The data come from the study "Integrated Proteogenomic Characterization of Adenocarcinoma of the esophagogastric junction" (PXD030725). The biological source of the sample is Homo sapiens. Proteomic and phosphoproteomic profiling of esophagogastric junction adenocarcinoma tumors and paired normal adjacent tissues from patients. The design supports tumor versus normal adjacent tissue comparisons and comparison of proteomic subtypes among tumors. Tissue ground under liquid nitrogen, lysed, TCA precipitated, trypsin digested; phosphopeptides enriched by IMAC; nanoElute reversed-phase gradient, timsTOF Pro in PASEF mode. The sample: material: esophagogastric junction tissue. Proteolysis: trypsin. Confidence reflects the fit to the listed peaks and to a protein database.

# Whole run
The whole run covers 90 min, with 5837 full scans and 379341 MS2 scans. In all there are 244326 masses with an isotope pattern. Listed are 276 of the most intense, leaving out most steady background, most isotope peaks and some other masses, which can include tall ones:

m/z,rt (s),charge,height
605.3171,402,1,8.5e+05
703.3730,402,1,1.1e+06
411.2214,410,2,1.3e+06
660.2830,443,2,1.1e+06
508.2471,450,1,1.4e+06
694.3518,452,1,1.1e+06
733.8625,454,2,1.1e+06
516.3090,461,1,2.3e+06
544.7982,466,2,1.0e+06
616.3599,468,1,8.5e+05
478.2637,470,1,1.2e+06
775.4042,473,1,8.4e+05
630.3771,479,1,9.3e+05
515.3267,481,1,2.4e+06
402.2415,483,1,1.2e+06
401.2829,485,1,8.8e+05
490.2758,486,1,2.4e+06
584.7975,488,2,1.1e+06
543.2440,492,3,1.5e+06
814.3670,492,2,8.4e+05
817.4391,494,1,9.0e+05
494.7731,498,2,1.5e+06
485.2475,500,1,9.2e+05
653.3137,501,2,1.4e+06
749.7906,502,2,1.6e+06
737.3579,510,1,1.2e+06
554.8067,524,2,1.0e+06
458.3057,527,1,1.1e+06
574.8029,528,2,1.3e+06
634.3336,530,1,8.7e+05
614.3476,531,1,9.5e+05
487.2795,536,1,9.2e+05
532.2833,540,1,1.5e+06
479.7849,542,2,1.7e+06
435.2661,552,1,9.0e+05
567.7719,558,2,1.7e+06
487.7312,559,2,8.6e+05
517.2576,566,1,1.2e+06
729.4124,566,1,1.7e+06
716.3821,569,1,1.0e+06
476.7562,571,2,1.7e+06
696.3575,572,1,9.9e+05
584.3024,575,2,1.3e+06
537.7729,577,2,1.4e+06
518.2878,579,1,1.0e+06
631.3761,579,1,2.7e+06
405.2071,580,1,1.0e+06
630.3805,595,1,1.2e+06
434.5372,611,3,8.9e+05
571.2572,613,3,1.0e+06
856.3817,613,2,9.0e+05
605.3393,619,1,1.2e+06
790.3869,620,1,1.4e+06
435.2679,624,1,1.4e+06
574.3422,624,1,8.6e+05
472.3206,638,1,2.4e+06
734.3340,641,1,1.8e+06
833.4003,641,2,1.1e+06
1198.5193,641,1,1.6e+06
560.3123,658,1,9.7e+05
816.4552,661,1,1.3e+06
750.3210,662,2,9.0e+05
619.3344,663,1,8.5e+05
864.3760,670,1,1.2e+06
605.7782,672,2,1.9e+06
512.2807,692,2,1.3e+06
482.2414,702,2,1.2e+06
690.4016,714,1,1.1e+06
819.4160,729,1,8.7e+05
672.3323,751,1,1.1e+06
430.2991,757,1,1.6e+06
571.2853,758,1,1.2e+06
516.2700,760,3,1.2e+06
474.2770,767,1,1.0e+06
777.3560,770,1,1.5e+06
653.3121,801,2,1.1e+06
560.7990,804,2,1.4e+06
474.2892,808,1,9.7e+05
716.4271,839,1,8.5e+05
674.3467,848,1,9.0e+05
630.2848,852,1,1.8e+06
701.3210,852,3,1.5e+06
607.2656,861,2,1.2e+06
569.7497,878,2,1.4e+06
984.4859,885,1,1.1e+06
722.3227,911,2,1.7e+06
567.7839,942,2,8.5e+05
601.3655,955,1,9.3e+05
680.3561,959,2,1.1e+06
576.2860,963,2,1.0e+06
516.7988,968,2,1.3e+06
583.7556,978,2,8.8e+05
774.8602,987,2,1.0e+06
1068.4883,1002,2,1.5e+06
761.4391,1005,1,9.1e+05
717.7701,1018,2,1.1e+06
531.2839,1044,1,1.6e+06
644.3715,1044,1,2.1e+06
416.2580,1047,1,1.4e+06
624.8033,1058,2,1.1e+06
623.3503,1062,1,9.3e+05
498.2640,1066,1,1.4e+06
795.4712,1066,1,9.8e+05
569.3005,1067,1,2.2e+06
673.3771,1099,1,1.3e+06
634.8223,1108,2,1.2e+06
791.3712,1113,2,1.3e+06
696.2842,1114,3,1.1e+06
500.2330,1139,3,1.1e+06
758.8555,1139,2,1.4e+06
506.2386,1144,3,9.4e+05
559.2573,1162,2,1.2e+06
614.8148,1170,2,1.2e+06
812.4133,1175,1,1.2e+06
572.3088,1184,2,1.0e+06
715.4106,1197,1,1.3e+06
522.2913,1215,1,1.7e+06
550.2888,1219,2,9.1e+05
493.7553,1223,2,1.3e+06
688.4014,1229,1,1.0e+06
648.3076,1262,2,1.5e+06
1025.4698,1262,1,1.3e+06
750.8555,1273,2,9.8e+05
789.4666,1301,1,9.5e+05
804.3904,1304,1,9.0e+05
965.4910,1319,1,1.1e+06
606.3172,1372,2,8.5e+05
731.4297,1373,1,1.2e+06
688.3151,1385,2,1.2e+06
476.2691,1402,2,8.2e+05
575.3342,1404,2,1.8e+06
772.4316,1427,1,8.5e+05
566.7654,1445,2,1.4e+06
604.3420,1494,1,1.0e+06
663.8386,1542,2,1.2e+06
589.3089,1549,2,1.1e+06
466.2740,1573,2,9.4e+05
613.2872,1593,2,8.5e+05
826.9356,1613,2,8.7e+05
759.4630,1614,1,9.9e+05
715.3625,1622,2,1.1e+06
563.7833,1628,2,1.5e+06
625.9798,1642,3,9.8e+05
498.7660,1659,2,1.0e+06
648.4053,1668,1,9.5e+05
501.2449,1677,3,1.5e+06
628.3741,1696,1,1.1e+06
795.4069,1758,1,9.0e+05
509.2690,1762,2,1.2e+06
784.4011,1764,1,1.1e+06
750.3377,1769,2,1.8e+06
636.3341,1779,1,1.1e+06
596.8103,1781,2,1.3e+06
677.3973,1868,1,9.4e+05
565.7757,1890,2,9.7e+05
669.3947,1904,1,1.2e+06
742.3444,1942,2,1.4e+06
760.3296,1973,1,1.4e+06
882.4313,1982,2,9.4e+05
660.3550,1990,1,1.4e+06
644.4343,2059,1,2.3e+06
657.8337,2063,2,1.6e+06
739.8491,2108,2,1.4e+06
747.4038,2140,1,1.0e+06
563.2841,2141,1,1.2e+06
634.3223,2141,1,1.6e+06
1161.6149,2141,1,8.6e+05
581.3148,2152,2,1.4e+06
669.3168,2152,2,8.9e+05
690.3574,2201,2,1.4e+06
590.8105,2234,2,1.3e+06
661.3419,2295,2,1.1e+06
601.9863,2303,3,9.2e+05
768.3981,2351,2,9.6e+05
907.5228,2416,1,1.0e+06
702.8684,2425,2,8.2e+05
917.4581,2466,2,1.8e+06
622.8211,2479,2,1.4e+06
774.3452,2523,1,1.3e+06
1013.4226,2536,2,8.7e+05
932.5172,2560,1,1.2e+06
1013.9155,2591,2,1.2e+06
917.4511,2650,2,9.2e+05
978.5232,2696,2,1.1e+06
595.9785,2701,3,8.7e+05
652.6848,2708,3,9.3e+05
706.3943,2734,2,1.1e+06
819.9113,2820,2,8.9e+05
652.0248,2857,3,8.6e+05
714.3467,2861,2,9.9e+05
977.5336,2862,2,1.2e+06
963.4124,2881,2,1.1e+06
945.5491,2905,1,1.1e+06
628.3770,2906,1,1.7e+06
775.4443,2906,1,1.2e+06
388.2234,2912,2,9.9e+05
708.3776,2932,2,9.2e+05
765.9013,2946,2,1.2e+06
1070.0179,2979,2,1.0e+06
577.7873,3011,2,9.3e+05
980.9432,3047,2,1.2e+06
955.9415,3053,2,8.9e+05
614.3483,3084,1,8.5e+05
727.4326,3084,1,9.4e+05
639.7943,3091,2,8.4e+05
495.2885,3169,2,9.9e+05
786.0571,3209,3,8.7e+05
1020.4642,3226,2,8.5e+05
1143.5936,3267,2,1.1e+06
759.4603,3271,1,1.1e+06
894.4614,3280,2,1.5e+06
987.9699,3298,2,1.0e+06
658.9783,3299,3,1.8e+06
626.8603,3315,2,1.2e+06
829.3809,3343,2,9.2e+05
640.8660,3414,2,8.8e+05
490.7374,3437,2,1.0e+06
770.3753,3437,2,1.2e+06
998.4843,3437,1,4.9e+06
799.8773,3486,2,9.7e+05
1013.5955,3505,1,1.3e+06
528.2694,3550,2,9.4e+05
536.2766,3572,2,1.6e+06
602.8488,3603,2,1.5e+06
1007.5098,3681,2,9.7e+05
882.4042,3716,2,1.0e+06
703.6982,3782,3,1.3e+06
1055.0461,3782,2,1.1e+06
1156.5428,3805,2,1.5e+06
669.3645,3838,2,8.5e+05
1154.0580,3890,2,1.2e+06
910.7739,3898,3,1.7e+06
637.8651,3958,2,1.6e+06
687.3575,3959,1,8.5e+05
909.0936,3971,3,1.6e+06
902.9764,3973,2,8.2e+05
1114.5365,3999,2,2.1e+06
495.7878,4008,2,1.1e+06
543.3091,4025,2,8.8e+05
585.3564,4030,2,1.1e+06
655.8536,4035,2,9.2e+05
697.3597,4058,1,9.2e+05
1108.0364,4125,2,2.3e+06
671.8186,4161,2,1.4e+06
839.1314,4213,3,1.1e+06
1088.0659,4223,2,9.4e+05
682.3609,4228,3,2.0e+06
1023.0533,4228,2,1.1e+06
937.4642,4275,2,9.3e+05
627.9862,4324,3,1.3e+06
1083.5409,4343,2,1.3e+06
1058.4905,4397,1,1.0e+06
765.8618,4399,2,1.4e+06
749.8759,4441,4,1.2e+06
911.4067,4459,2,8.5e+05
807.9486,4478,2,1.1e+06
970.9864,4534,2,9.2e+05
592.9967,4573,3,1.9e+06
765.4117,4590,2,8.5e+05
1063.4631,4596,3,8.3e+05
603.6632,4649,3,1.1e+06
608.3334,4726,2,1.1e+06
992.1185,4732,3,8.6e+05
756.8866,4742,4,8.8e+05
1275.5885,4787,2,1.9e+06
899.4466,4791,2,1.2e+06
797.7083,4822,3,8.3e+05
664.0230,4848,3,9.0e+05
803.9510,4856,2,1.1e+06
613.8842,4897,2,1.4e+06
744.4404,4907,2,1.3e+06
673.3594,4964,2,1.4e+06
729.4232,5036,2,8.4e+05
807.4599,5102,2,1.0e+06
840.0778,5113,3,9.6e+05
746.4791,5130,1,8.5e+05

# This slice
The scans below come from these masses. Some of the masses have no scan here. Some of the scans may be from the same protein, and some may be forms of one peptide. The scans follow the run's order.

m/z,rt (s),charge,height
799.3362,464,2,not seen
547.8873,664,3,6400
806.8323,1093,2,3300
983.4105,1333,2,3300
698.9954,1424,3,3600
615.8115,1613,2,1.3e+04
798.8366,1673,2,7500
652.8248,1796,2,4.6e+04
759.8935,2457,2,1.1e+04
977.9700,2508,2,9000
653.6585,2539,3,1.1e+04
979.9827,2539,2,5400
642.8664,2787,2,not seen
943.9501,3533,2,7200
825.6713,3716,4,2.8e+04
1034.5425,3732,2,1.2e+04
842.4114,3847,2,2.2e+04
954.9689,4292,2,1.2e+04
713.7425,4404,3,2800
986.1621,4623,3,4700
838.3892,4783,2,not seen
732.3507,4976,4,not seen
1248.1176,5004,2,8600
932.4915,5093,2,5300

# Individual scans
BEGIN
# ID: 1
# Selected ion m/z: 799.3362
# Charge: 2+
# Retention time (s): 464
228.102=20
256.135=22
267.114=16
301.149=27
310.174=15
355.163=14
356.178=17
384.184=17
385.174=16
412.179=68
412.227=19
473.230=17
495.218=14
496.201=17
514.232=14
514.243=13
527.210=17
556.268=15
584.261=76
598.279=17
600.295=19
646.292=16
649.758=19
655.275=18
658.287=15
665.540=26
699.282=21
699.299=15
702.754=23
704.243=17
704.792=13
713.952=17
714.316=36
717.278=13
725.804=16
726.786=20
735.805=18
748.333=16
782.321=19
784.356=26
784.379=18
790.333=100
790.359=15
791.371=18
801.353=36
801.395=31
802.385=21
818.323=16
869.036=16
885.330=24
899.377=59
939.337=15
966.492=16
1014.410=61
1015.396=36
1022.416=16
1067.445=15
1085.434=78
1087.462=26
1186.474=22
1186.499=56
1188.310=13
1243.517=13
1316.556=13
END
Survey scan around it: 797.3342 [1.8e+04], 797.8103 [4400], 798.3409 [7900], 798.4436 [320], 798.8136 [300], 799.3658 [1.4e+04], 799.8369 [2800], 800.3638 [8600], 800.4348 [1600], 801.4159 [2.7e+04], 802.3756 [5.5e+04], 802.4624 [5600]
Peak assignments:
301.15: internal QTA
384.18: a(4)
412.18: b(4)
412.23: y(4)
495.22: b(5)-H2O
496.20: b(5)-NH3
556.27: a(6)
584.26: b(6)
598.28: y(6)
699.30: b(7)
717.28: b(15)-H2O++
784.36: y(8)
790.33: precursor-H2O++
899.38: y(9)
1014.41: y(10)
1067.45: y(11)-H2O
1085.43: y(11)
1186.50: y(12)
Shortlist: {"GPEQTADDADDAAGHK": "good"}
Source protein: Regulatory-associated protein of mTOR (RPTOR, Q8N122)

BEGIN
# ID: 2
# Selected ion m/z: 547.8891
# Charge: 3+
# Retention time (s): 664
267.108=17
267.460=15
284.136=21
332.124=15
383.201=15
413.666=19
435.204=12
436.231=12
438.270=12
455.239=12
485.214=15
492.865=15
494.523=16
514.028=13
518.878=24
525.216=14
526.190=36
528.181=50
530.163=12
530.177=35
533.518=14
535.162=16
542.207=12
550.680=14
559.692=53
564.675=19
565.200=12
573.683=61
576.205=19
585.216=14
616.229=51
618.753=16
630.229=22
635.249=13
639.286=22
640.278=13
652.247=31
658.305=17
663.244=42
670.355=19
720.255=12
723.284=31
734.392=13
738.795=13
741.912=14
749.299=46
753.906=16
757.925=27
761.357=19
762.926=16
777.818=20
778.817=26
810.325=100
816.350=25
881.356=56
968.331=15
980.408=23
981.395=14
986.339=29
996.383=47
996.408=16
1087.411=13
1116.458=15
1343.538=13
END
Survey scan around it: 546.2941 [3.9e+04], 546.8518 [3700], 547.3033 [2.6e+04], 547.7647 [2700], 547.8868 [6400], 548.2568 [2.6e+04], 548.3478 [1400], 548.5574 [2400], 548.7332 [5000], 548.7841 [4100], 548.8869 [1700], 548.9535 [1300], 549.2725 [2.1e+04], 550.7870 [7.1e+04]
Peak assignments:
267.11: y(2)-NH3
284.14: y(2)
332.12: b(6)++
383.20: y(3)
413.67: b(7)++
518.88: y(12)+++
526.19: b(5)
542.21: precursor-NH3+++
564.68: b(9)-H2O++
573.68: b(9)++
618.75: y(9)-NH3++
630.23: b(10)++
635.25: a(6)
639.29: y(5)-NH3
663.24: b(6)
749.30: y(11)++
777.82: y(12)++
816.35: y(6)
968.33: b(8)-H2O
986.34: b(8)
1116.46: y(8)
Shortlist: {"SGDEHHYC(cam)C(cam)IVQH": "firm"}
Source protein: IgG receptor FcRn large subunit p51 (FCGRT, P55899)

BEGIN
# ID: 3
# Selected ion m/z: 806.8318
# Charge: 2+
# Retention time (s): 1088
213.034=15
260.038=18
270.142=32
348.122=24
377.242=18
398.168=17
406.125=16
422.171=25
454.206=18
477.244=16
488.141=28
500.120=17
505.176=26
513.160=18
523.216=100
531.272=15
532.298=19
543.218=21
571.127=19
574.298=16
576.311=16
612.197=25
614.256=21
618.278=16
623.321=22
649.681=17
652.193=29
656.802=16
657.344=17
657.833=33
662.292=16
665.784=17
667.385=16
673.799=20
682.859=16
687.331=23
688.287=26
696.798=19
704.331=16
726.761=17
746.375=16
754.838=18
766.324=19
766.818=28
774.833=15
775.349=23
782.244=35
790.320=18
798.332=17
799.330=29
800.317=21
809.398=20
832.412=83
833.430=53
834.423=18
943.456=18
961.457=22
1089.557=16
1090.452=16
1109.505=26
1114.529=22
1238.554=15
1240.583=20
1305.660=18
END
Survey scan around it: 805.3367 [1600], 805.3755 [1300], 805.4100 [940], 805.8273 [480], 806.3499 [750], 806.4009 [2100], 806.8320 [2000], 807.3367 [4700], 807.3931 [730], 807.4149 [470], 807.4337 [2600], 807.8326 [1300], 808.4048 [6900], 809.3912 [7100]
Peak assignments:
406.13: internal EM(ox)E
422.17: y(3)
488.14: b(4)-NH3
505.18: b(4)
523.22: y(4)
774.83: precursor-CH4SO++
798.33: precursor-NH3++
832.41: y(7)
943.46: y(8)-H2O
961.46: y(8)
1090.45: b(9)
Shortlist: {"C(cam)SQEM(ox)EPVITC(cam)DK": "good"}
Source protein: Epsilon-sarcoglycan (SGCE, O43556)

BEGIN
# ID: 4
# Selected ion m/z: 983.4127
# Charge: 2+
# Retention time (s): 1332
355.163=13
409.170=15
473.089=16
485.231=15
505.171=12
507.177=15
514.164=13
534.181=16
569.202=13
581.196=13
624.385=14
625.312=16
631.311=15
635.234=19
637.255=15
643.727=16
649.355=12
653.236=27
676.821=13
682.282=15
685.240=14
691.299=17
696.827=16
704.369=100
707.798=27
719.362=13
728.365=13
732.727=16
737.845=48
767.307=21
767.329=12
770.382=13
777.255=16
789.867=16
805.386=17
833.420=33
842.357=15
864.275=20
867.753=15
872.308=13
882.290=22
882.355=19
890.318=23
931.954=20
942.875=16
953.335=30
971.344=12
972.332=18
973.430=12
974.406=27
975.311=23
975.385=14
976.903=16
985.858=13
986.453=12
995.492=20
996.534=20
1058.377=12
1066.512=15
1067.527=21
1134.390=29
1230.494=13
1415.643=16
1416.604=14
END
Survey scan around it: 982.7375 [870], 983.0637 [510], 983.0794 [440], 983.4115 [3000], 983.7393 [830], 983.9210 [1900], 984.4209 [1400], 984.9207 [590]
Peak assignments:
409.17: internal GSYT
534.18: b(5)-H2O
635.23: b(6)-H2O
653.24: b(6)
704.37: y(7)
882.29: b(8)-H2O
953.34: b(9)-H2O
971.34: b(9)
974.41: precursor-H2O++
995.49: y(9)
1066.51: y(10)
1134.39: b(10)
Shortlist: {"DEGSYTC(cam)SAYQGSQAVSR": "good"}
Source protein: Papilin (PAPLN, O95428)

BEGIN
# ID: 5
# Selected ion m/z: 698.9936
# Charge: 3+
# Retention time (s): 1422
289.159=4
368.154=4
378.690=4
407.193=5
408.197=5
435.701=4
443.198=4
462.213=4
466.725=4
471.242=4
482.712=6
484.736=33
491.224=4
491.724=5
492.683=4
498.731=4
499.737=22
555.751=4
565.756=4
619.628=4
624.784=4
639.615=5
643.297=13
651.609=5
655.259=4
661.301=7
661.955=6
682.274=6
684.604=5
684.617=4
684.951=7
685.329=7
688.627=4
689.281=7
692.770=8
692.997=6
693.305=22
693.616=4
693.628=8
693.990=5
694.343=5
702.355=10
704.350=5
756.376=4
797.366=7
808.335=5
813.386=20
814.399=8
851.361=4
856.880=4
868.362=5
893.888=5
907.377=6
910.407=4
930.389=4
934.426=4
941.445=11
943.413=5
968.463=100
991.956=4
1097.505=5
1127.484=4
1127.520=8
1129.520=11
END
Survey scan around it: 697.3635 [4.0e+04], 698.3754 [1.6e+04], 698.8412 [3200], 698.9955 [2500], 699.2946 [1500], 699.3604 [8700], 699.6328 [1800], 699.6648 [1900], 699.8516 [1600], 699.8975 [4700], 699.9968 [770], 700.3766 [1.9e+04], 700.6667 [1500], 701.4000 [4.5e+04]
Peak assignments:
368.15: internal TEH
378.69: y(6)++
484.74: y(8)++
643.30: y(5)
661.30: y(17)+++
685.33: b(6)
693.00: precursor-H2O+++
693.31: precursor-NH3+++
756.38: y(6)
813.39: b(7)
910.41: b(16)++
941.45: b(8)
968.46: y(8)
1097.51: y(9)
1127.52: b(10)
Shortlist: {"LPVC(cam)SQQQGEPDLTEHEK": "good"}
Source protein: Coiled-coil domain-containing protein 97 (CCDC97, Q96F63)

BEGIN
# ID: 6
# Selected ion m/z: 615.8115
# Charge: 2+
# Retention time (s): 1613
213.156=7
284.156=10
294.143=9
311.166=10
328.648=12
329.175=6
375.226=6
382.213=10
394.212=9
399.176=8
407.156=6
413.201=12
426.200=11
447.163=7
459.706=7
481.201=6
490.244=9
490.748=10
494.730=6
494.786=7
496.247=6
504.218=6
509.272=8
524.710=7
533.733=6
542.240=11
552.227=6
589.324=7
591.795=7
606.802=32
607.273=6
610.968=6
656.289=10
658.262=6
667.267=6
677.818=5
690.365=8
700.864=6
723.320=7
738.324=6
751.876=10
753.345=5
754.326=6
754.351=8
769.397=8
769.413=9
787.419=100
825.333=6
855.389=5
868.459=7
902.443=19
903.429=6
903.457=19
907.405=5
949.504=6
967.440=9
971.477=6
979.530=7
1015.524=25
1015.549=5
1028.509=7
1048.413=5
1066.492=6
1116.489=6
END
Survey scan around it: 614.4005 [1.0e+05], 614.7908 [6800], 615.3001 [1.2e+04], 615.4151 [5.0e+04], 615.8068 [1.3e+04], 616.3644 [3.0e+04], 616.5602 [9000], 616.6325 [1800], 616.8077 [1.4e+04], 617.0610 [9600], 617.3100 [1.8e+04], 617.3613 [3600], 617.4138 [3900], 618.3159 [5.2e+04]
Peak assignments:
311.17: b(3)-H2O
375.23: y(3)
394.21: y(7)++
413.20: internal SLDP
426.20: b(4)-H2O
490.24: y(4)
542.24: internal PTVDE
589.32: y(5)
606.80: precursor-H2O++
690.37: y(6)
769.41: y(7)-H2O
787.42: y(7)
902.44: y(8)
967.44: b(9)-H2O
1015.52: y(9)
1066.49: b(10)-H2O
Shortlist: {"QSLDPTVDEVK": "firm"}
Source protein: Regulatory-associated protein of mTOR (RPTOR, Q8N122)

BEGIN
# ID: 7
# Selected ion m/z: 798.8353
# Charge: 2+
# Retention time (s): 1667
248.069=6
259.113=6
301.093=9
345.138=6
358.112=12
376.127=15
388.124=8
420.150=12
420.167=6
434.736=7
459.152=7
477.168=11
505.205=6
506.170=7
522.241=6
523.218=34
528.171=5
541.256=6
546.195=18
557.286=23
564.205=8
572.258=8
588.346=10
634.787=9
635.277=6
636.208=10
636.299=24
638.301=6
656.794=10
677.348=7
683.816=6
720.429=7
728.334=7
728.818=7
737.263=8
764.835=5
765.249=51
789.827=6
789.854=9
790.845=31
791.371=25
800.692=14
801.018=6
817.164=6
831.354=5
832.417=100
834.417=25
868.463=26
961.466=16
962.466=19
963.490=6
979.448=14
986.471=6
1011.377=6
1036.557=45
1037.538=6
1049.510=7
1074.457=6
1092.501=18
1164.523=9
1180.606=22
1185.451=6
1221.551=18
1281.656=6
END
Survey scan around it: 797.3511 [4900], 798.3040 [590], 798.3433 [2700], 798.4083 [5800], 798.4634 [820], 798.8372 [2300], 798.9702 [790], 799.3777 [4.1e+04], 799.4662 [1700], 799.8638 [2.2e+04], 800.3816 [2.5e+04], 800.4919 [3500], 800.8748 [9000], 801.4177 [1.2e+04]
Against scan 3, the neutral mass is about 15.99 Da lighter. Recurring here: that scan's y(4), y(7) and y(8). Shifted by that mass: that scan's b(9) to 1074.46.
Peak assignments:
248.07: b(2)
345.14: internal SQE
358.11: b(3)-H2O
376.13: b(3)
505.21: y(4)-H2O
523.22: y(4)
636.21: b(5)
636.30: y(5)
765.25: b(6)
789.83: precursor-H2O++
832.42: y(7)
961.47: y(8)
962.47: y(8) isotope
1074.46: b(9)
1092.50: y(9)
1221.55: y(10)
Shortlist: {"C(cam)SQEMEPVITC(cam)DK": "firm"}
Source protein: Epsilon-sarcoglycan (SGCE, O43556)

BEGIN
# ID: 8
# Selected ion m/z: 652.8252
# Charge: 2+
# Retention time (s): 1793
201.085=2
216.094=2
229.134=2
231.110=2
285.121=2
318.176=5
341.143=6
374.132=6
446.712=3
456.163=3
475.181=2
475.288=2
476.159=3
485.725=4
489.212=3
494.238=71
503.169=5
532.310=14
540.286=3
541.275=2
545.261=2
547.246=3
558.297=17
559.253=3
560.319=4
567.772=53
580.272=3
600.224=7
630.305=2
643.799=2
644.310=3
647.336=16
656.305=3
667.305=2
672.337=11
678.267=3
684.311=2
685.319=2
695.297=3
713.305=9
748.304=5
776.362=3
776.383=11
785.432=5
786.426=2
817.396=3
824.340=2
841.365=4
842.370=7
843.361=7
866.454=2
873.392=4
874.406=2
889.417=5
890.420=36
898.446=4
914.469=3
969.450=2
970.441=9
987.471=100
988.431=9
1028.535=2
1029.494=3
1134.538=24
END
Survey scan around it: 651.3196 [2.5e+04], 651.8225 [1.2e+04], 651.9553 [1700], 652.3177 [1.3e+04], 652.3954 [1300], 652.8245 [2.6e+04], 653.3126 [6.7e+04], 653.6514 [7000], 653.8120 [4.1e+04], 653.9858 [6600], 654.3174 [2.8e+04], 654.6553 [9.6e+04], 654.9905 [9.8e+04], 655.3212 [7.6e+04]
Peak assignments:
318.18: b(3)
341.14: internal PNE
475.29: y(4)
485.73: y(9)-NH3++
494.24: y(9)++
532.31: y(5)
559.25: y(10)-NH3++
567.77: y(10)++
600.22: internal PNEDGS
630.31: y(6)-NH3
644.31: precursor-NH3++
647.34: y(6)
776.38: y(7)
873.39: y(8)-NH3
890.42: y(8)
969.45: y(9)-H2O
970.44: y(9)-NH3
987.47: y(9)
1134.54: y(10)
Shortlist: {"AVFPNEDGSLQK": "firm"}
Source protein: Heme-binding protein 1 (HEBP1, Q9NRV9)

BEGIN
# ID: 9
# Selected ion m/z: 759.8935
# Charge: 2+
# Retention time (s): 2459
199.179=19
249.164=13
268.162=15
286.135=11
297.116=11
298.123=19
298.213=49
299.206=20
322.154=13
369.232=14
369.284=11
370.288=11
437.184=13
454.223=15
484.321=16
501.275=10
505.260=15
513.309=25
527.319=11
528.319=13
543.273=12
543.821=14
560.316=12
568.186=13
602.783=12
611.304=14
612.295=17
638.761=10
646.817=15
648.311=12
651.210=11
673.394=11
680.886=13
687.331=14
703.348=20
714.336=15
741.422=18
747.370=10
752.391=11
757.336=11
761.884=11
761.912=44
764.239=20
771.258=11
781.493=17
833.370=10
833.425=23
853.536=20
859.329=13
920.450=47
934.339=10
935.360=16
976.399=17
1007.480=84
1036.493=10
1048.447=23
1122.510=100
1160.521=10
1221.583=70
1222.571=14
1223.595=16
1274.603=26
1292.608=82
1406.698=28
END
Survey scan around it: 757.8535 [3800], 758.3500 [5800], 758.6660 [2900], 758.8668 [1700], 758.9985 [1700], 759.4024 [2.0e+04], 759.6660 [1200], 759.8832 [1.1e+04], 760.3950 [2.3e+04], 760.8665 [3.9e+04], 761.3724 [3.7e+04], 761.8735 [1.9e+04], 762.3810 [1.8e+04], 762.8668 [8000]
Peak assignments:
199.18: a(2)
298.21: b(3)
527.32: y(5)-H2O
602.78: y(11)-NH3++
611.30: y(11)++
646.82: y(12)++
673.39: y(6)
703.35: y(13)++
833.43: y(7)
920.45: y(8)
1007.48: y(9)
1122.51: y(10)
1160.52: b(11)
1221.58: y(11)
1274.60: y(12)-H2O
1292.61: y(12)
Shortlist: {"ILAVDSSC(cam)QADLVK": "firm"}
Source protein: Regulatory-associated protein of mTOR (RPTOR, Q8N122)

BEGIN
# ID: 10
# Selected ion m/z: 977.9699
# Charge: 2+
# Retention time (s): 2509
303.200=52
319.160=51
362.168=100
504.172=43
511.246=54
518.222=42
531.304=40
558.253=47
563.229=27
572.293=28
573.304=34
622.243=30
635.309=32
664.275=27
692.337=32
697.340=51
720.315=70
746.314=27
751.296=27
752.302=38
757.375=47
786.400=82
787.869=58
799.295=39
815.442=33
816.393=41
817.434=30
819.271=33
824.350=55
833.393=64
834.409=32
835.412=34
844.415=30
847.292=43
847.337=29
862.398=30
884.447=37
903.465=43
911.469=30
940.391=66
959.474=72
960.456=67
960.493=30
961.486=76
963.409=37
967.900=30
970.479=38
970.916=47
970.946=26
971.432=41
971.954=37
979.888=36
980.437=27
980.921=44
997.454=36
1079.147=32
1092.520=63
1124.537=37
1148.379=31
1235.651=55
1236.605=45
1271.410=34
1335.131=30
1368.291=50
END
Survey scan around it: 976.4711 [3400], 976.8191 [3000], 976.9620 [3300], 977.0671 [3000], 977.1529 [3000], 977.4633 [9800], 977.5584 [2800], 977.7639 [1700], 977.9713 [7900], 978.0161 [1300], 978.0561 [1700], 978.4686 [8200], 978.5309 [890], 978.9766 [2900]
Peak assignments:
303.20: y(3)
362.17: b(3)
720.32: b(7)
833.39: b(8)
884.45: y(9)-H2O
959.47: y(10)
Shortlist: {"TPYSDGVLYGSPTAENVGK": "tentative"}
Source protein: Epsilon-sarcoglycan (SGCE, O43556), if the peptide is right

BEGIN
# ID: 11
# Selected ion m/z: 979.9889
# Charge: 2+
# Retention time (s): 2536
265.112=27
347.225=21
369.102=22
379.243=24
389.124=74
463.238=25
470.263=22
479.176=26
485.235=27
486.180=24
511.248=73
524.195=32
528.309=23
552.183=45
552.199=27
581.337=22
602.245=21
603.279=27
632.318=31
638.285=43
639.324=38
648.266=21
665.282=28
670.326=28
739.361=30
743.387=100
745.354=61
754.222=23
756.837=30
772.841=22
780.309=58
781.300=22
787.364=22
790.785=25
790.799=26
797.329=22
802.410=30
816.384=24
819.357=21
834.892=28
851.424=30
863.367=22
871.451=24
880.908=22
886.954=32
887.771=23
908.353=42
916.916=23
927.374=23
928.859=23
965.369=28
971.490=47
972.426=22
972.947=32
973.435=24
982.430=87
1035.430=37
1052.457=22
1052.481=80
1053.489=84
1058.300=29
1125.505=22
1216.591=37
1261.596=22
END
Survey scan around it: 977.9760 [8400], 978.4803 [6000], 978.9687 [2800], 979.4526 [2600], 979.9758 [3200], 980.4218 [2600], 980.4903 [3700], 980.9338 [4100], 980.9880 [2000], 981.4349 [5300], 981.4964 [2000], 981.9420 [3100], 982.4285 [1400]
Peak assignments:
347.23: y(3)
470.26: b(5)
639.32: y(12)++
739.36: b(8)
743.39: y(7)
745.35: y(14)++
886.95: y(17)++
971.49: precursor-NH3++
1216.59: b(12)
Shortlist: {"GEGILPDGGEYKPPSDSLK": "good"}
Source protein: Epsilon-sarcoglycan (SGCE, O43556)

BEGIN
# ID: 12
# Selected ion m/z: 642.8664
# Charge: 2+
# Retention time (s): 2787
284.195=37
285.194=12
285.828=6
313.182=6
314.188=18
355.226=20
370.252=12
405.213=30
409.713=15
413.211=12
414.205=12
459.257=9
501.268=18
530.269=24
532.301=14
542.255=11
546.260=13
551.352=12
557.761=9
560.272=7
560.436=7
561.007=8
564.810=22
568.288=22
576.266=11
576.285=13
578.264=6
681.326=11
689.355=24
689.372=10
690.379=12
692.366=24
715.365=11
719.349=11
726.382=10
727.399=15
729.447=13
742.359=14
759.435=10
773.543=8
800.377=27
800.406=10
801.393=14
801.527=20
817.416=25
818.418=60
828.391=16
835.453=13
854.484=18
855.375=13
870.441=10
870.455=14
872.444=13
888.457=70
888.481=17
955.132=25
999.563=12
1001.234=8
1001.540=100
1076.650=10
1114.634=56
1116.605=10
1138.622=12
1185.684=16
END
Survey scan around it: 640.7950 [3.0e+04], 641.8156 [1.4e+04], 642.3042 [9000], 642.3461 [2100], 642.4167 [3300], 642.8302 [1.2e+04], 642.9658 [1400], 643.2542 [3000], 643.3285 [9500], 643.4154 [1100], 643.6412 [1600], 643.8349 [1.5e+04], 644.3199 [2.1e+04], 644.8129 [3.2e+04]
Peak assignments:
284.20: b(3)
405.21: internal QLY
413.21: y(3)
501.27: y(8)++
576.29: y(4)
689.36: y(5)
800.41: y(6)-NH3
817.42: y(6)
870.44: y(7)-H2O
888.46: y(7)
1001.54: y(8)
1114.63: y(9)
1138.62: b(10)
1185.68: y(10)
Shortlist: {"VAILAQLYHEK": "firm"}
Source protein: Coiled-coil domain-containing protein 97 (CCDC97, Q96F63)

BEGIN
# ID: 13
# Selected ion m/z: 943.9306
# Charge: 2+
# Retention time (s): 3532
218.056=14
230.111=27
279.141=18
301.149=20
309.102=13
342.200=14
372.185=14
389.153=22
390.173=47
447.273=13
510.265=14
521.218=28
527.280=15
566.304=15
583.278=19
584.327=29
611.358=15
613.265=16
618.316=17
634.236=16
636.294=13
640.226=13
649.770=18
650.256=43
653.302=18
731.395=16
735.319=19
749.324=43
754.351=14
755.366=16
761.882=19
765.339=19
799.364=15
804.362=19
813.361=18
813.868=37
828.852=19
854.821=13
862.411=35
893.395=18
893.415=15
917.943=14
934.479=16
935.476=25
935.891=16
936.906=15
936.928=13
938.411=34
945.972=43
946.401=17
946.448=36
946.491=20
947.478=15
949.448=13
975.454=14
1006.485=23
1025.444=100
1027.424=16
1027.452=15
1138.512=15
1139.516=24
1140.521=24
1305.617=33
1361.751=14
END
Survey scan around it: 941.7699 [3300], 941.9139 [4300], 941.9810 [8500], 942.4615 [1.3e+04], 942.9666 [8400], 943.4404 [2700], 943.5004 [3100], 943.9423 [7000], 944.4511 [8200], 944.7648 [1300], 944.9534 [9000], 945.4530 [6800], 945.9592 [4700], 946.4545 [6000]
Peak assignments:
342.20: internal EVL
390.17: b(3)
521.22: b(4)
650.26: b(5)
735.32: y(6)-NH3
749.32: b(6)
804.36: y(14)-H2O++
813.36: y(14)++
862.41: b(7)
938.41: y(8)
949.45: b(8)
1006.49: b(9)
1025.44: y(9)
1138.51: y(10)
Shortlist: {"NFQMEVLSGEQNMMTK": "firm"}
Source protein: tRNA (guanine(37)-N(1))-methyltransferase (TRMT5, Q32P41)

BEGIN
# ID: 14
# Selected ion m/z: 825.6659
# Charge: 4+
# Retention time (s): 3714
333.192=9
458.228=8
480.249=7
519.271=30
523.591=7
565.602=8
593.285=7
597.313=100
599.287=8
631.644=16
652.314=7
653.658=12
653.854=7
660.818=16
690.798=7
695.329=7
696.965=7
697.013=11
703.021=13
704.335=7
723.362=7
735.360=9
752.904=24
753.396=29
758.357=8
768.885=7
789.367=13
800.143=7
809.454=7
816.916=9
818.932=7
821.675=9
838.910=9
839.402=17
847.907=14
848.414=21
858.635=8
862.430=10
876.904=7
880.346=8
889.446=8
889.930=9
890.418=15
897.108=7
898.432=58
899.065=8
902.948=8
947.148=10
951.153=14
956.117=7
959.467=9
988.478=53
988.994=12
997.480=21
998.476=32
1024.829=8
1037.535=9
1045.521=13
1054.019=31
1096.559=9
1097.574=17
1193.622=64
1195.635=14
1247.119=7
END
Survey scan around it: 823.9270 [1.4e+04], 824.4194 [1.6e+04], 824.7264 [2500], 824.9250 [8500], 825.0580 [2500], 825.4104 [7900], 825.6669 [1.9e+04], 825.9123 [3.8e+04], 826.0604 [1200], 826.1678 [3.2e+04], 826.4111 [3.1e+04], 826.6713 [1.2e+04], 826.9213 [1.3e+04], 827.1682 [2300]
Peak assignments: nothing assigned
Shortlist: unidentified

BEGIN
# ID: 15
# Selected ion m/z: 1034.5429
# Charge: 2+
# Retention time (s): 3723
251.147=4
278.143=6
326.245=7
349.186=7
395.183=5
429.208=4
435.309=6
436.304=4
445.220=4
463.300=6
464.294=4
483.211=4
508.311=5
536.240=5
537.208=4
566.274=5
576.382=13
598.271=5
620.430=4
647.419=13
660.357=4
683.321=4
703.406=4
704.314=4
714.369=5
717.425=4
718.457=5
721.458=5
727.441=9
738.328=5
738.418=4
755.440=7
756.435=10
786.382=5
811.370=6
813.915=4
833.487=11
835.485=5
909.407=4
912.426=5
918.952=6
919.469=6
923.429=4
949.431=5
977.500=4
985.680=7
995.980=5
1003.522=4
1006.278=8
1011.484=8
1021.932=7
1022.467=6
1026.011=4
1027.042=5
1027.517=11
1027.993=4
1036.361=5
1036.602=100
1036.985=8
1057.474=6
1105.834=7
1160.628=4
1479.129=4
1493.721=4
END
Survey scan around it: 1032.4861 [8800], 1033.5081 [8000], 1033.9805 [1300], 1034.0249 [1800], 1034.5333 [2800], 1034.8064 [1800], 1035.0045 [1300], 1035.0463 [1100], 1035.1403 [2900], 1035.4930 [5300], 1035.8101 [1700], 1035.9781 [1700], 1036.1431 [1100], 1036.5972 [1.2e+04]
Peak assignments:
326.25: b(3)
349.19: y(3)
435.31: a(4)
463.30: b(4)
576.38: b(5)
647.42: b(6)
660.36: b(12)++
718.46: b(7)
738.33: y(14)-NH3++
833.49: b(8)
919.47: y(17)-H2O++
1026.01: precursor-NH3++
Shortlist: {"VLLHLAADPYPEVSDVAMK": "good"}
Source protein: Regulatory-associated protein of mTOR (RPTOR, Q8N122)

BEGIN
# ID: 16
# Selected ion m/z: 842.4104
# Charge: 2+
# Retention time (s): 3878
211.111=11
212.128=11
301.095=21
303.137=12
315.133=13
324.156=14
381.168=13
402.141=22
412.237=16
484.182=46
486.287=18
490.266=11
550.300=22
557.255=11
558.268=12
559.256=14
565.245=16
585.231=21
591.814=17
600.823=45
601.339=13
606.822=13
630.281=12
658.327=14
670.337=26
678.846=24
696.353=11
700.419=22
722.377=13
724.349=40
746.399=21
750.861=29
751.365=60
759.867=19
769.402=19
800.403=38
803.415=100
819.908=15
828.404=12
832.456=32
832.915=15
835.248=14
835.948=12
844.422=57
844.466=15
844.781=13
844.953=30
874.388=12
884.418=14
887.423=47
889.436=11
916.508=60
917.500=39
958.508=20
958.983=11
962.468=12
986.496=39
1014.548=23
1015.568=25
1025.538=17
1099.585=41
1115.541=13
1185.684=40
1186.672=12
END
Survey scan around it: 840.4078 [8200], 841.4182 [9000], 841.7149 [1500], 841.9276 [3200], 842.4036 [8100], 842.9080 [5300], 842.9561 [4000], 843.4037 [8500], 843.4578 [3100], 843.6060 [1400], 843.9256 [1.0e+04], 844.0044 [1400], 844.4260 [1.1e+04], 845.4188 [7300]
Peak assignments:
324.16: y(3)
412.24: b(4)
484.18: y(4)
550.30: b(11)++
585.23: y(5)
591.81: b(12)-H2O++
600.82: b(12)++
724.35: b(14)++
750.86: b(15)-H2O++
751.37: b(15)-NH3++
759.87: b(15)++
800.40: b(8)
884.42: y(8)
887.42: b(9)
958.51: a(10)
986.50: b(10)
1099.59: b(11)
Shortlist: {"ARPSSPGFSVLTC(cam)SAF": "firm"}
Source protein: IgG receptor FcRn large subunit p51 (FCGRT, P55899)

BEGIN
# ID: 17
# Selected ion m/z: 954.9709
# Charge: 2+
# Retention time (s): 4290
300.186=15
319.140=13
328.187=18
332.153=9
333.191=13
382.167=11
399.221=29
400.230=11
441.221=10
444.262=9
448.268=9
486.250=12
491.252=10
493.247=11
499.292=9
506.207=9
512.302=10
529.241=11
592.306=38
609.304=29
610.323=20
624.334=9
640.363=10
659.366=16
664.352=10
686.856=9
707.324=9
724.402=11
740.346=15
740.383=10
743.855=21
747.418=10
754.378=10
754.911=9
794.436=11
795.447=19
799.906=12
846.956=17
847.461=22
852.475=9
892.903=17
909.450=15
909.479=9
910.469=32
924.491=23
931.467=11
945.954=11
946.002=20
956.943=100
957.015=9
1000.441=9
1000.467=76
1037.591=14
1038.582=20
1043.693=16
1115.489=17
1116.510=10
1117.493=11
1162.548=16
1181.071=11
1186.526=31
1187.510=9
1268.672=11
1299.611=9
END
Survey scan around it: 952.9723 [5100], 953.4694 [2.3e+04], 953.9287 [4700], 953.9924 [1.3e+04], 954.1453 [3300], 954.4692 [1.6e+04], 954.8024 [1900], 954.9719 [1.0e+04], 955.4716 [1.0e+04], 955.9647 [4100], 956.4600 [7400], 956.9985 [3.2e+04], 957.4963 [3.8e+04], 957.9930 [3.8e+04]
Peak assignments:
441.22: y(3)
493.25: b(4)-H2O
592.31: b(5)-H2O
609.30: y(5)
610.32: b(5)
740.35: y(6)
794.44: b(7)
799.91: y(14)++
909.48: b(8)
945.95: precursor-H2O++
1000.47: y(8)
1115.49: y(9)
1186.53: y(10)
1299.61: y(11)
Shortlist: {"YFLSVLADPYMPAEHR": "firm"}
Source protein: Regulatory-associated protein of mTOR (RPTOR, Q8N122)
Likely interfering peptide: DVLAQITELHQNLDGLK (2+), giving b(3) 328.19, b(4) 399.22, b(6) 640.36, y(6) 659.37, y(8) 924.49

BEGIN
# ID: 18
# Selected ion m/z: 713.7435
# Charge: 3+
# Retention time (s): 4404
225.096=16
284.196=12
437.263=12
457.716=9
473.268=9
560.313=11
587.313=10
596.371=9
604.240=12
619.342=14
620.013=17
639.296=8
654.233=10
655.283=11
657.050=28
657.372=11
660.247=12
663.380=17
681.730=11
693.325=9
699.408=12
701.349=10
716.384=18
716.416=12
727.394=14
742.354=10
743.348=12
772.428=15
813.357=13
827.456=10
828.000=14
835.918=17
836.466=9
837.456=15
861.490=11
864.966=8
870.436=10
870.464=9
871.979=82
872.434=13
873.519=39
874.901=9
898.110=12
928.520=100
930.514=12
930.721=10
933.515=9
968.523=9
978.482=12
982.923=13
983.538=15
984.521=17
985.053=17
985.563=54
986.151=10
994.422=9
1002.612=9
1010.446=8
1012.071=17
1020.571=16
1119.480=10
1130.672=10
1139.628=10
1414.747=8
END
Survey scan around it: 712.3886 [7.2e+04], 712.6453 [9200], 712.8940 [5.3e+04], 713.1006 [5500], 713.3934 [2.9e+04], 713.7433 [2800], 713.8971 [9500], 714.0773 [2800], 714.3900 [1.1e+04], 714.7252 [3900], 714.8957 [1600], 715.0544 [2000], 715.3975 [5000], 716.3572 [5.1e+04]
Peak assignments:
284.20: b(3)
437.26: y(7)++
596.37: b(6)
663.38: y(5)
699.41: internal PLVFLE
772.43: y(12)++
827.46: y(13)-H2O++
836.47: y(13)++
871.98: y(14)++
873.52: y(7)
928.52: y(15)++
985.05: y(16)++
1012.07: y(17)-NH3++
1020.57: y(17)++
1130.67: y(9)
Shortlist: {"VAILAQLYHEKPLVFLER": "firm"}
Source protein: Coiled-coil domain-containing protein 97 (CCDC97, Q96F63)

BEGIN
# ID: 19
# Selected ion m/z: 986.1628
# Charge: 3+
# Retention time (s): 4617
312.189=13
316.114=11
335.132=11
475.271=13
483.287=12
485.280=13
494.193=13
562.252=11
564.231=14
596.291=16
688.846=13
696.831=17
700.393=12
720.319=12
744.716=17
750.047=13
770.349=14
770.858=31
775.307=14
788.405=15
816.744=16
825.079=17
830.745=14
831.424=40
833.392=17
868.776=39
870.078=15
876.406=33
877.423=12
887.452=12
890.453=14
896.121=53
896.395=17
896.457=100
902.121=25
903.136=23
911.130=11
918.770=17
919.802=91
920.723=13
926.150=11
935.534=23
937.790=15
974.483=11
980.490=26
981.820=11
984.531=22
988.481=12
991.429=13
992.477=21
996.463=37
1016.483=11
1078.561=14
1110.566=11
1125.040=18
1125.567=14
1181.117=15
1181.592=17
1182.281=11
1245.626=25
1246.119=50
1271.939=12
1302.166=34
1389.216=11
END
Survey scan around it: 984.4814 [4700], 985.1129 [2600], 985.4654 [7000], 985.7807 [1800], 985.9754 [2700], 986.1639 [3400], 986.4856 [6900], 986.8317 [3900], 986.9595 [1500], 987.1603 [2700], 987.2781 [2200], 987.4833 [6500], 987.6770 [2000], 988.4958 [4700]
Peak assignments:
564.23: b(5)
596.29: y(5)
720.32: b(7)
833.39: b(8)
980.49: precursor-NH3+++
996.46: b(9)
1110.57: y(21)-NH3++
1181.12: b(23)++
1245.63: b(24)++
1246.12: y(24)-NH3++
1302.17: b(25)++
Shortlist: {"TPYSDGVLYGSPTAENVGKPTIIEITAY": "good"}
Source protein: Epsilon-sarcoglycan (SGCE, O43556)

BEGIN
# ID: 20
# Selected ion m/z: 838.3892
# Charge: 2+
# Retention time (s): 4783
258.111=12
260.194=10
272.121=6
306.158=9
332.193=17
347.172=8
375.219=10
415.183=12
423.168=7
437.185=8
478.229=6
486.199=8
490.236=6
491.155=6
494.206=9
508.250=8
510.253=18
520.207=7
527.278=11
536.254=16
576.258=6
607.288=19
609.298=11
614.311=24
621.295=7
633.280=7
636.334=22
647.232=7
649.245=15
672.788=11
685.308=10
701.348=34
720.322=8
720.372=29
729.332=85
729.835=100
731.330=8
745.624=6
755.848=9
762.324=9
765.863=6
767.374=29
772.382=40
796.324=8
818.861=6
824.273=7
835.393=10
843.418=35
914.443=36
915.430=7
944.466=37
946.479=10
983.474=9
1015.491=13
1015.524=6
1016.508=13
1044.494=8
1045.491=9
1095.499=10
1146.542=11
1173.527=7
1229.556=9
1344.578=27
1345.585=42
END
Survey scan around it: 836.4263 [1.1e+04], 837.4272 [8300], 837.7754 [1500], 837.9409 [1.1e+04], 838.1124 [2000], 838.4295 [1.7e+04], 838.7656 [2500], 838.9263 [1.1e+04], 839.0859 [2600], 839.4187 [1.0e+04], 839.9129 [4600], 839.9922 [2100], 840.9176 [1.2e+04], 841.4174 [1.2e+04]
Peak assignments:
260.19: y(2)
332.19: b(3)
375.22: y(3)
415.18: internal LN(deam)GE
633.28: b(6)
636.33: y(5)
672.79: y(11)++
720.32: y(12)-H2O++
729.33: y(12)++
729.84: y(12)++ isotope
755.85: y(13)-H2O++
762.32: b(7)
767.37: y(6)
914.44: y(7)
1229.56: y(10)
1344.58: y(11)
1345.59: y(11) isotope
Shortlist: {"FALN(deam)GEEFMNFDLK": "firm"}
Source protein: IgG receptor FcRn large subunit p51 (FCGRT, P55899)

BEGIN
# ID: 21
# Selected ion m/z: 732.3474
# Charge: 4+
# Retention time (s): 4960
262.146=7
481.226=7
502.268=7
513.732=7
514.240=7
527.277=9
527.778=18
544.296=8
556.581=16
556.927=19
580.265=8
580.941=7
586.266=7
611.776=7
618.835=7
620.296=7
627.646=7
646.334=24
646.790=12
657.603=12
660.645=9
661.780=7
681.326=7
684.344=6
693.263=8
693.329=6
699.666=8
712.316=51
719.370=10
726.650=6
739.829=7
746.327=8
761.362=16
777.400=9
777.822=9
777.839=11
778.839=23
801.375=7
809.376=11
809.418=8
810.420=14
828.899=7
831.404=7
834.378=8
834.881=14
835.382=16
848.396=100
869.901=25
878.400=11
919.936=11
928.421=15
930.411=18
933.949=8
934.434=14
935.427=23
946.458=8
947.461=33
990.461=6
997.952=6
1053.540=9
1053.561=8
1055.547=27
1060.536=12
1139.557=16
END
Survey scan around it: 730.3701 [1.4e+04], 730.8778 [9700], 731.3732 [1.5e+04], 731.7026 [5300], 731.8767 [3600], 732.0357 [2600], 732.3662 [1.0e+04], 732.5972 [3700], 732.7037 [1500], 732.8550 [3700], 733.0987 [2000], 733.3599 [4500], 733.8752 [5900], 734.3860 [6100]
Peak assignments:
556.58: b(15)+++
580.27: b(16)+++
646.33: y(6)
646.79: b(12)++
660.65: b(18)+++
712.32: b(13)++
761.36: y(7)
777.84: b(14)++
834.38: b(15)++
834.88: b(15)++ isotope
835.38: b(15)++ 2nd isotope
848.40: y(8)
869.90: b(16)++
947.46: y(9)
990.46: b(18)++
1060.54: y(10)
Shortlist: {"TDHSTTIDHNVAMMLAQLVSDGSPMVR": "good"}
Source protein: Regulatory-associated protein of mTOR (RPTOR, Q8N122)

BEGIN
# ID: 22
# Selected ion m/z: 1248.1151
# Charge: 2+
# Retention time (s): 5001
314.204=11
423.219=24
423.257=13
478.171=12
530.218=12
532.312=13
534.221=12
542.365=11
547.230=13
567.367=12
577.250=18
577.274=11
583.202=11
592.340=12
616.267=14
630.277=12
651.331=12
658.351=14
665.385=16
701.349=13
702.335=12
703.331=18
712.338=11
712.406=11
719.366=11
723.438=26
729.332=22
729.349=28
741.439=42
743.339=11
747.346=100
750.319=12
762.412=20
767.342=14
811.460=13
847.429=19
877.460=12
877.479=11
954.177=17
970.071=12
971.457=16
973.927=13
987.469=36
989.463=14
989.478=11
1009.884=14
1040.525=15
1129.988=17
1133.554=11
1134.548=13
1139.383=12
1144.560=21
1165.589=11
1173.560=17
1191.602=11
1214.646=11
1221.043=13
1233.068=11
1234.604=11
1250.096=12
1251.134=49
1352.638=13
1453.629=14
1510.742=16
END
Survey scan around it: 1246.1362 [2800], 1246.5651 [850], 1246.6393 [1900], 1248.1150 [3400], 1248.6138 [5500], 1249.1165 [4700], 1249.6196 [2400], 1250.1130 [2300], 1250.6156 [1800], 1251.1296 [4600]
Against scan 8, this peptide measures about 1190.58 Da heavier. The peaks in common include scan 8's y(5), y(9) and y(10).
Peak assignments:
532.31: y(5)
547.23: b(6)
630.28: b(7)-H2O
729.35: b(8)-H2O
747.35: b(8)
987.47: y(9)
1040.53: y(19)++
1134.55: y(10)
1173.56: b(12)-H2O
1191.60: b(12)
Shortlist: {"GIGMGMTVPISFAVFPNEDGSLQK": "good"}
Source protein: Heme-binding protein 1 (HEBP1, Q9NRV9)

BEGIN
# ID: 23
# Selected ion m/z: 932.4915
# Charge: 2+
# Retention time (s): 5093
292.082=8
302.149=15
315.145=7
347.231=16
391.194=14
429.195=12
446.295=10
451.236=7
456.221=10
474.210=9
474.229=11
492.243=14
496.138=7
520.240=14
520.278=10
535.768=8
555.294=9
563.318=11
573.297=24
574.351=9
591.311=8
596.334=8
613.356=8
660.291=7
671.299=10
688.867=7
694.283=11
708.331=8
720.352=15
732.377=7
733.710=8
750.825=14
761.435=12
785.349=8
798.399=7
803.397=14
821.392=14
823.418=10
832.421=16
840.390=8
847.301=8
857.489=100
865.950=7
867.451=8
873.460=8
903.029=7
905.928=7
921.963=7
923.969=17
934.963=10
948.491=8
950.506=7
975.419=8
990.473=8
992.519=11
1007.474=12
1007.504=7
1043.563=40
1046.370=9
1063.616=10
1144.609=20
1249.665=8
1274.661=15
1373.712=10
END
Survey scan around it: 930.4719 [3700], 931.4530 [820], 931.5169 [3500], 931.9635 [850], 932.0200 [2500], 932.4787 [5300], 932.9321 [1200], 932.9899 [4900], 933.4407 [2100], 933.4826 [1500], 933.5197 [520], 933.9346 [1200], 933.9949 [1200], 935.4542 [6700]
Peak assignments:
315.15: internal WQ
347.23: y(3)
391.19: internal FGSV
446.30: y(4)
474.23: b(5)-H2O
492.24: b(5)
563.32: a(6)
573.30: b(6)-H2O
574.35: y(5)
591.31: b(6)
720.35: b(7)
803.40: b(8)-H2O
821.39: b(8)
823.42: y(14)-H2O++
832.42: y(14)++
857.49: y(7)
923.97: precursor-NH3++
1007.47: b(9)
1043.56: y(8)
1144.61: y(9)
Shortlist: {"SLFGSVETWPWQVLSK": "firm"}
Source protein: Heme-binding protein 1 (HEBP1, Q9NRV9)

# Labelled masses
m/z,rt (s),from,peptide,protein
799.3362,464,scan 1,GPEQTADDADDAAGHK,RPTOR
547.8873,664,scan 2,SGDEHHYC(cam)C(cam)IVQH,FCGRT
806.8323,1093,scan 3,C(cam)SQEM(ox)EPVITC(cam)DK,SGCE
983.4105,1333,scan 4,DEGSYTC(cam)SAYQGSQAVSR,PAPLN
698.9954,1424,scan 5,LPVC(cam)SQQQGEPDLTEHEK,CCDC97
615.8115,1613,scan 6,QSLDPTVDEVK,RPTOR
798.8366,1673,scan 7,C(cam)SQEMEPVITC(cam)DK,SGCE
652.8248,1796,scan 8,AVFPNEDGSLQK,HEBP1
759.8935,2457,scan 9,ILAVDSSC(cam)QADLVK,RPTOR
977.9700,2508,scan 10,TPYSDGVLYGSPTAENVGK (uncertain),"SGCE, if the peptide is right"
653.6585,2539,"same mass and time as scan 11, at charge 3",GEGILPDGGEYKPPSDSLK,SGCE
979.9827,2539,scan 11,GEGILPDGGEYKPPSDSLK,SGCE
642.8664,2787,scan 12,VAILAQLYHEK,CCDC97
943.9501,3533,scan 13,NFQMEVLSGEQNMMTK,TRMT5
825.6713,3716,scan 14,not assigned,-
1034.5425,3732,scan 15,VLLHLAADPYPEVSDVAMK,RPTOR
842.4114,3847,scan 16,ARPSSPGFSVLTC(cam)SAF,FCGRT
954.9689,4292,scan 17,YFLSVLADPYMPAEHR,RPTOR
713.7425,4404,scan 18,VAILAQLYHEKPLVFLER,CCDC97
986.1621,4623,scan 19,TPYSDGVLYGSPTAENVGKPTIIEITAY,SGCE
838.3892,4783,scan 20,FALN(deam)GEEFMNFDLK,FCGRT
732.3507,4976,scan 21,TDHSTTIDHNVAMMLAQLVSDGSPMVR,RPTOR
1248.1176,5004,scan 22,GIGMGMTVPISFAVFPNEDGSLQK,HEBP1
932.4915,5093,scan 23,SLFGSVETWPWQVLSK,HEBP1

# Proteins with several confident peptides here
- Scans 1, 6, 9, 15, 17 and 21: 6 peptides of Regulatory-associated protein of mTOR (RPTOR, Q8N122). These scans cover residues 121-131, 498-511, 517-532, 634-660, 814-832 and 933-948 of its 1335 residues.
- Scans 2, 16 and 20: 3 peptides of IgG receptor FcRn large subunit p51 (FCGRT, P55899). These scans cover residues 133-146, 209-224 and 267-279 of its 365 residues.
- Scans 3, 7, 11 and 19: 3 peptides of Epsilon-sarcoglycan (SGCE, O43556). These scans cover residues 107-134, 248-260 and 291-309 of its 437 residues. Scan 10 may belong here too.
- Scans 5, 12 and 18: 3 peptides of Coiled-coil domain-containing protein 97 (CCDC97, Q96F63). These scans cover residues 75-110 of its 343 residues.
- Scans 8, 22 and 23: 3 peptides of Heme-binding protein 1 (HEBP1, Q9NRV9). These scans cover residues 8-23 and 73-96 of its 189 residues.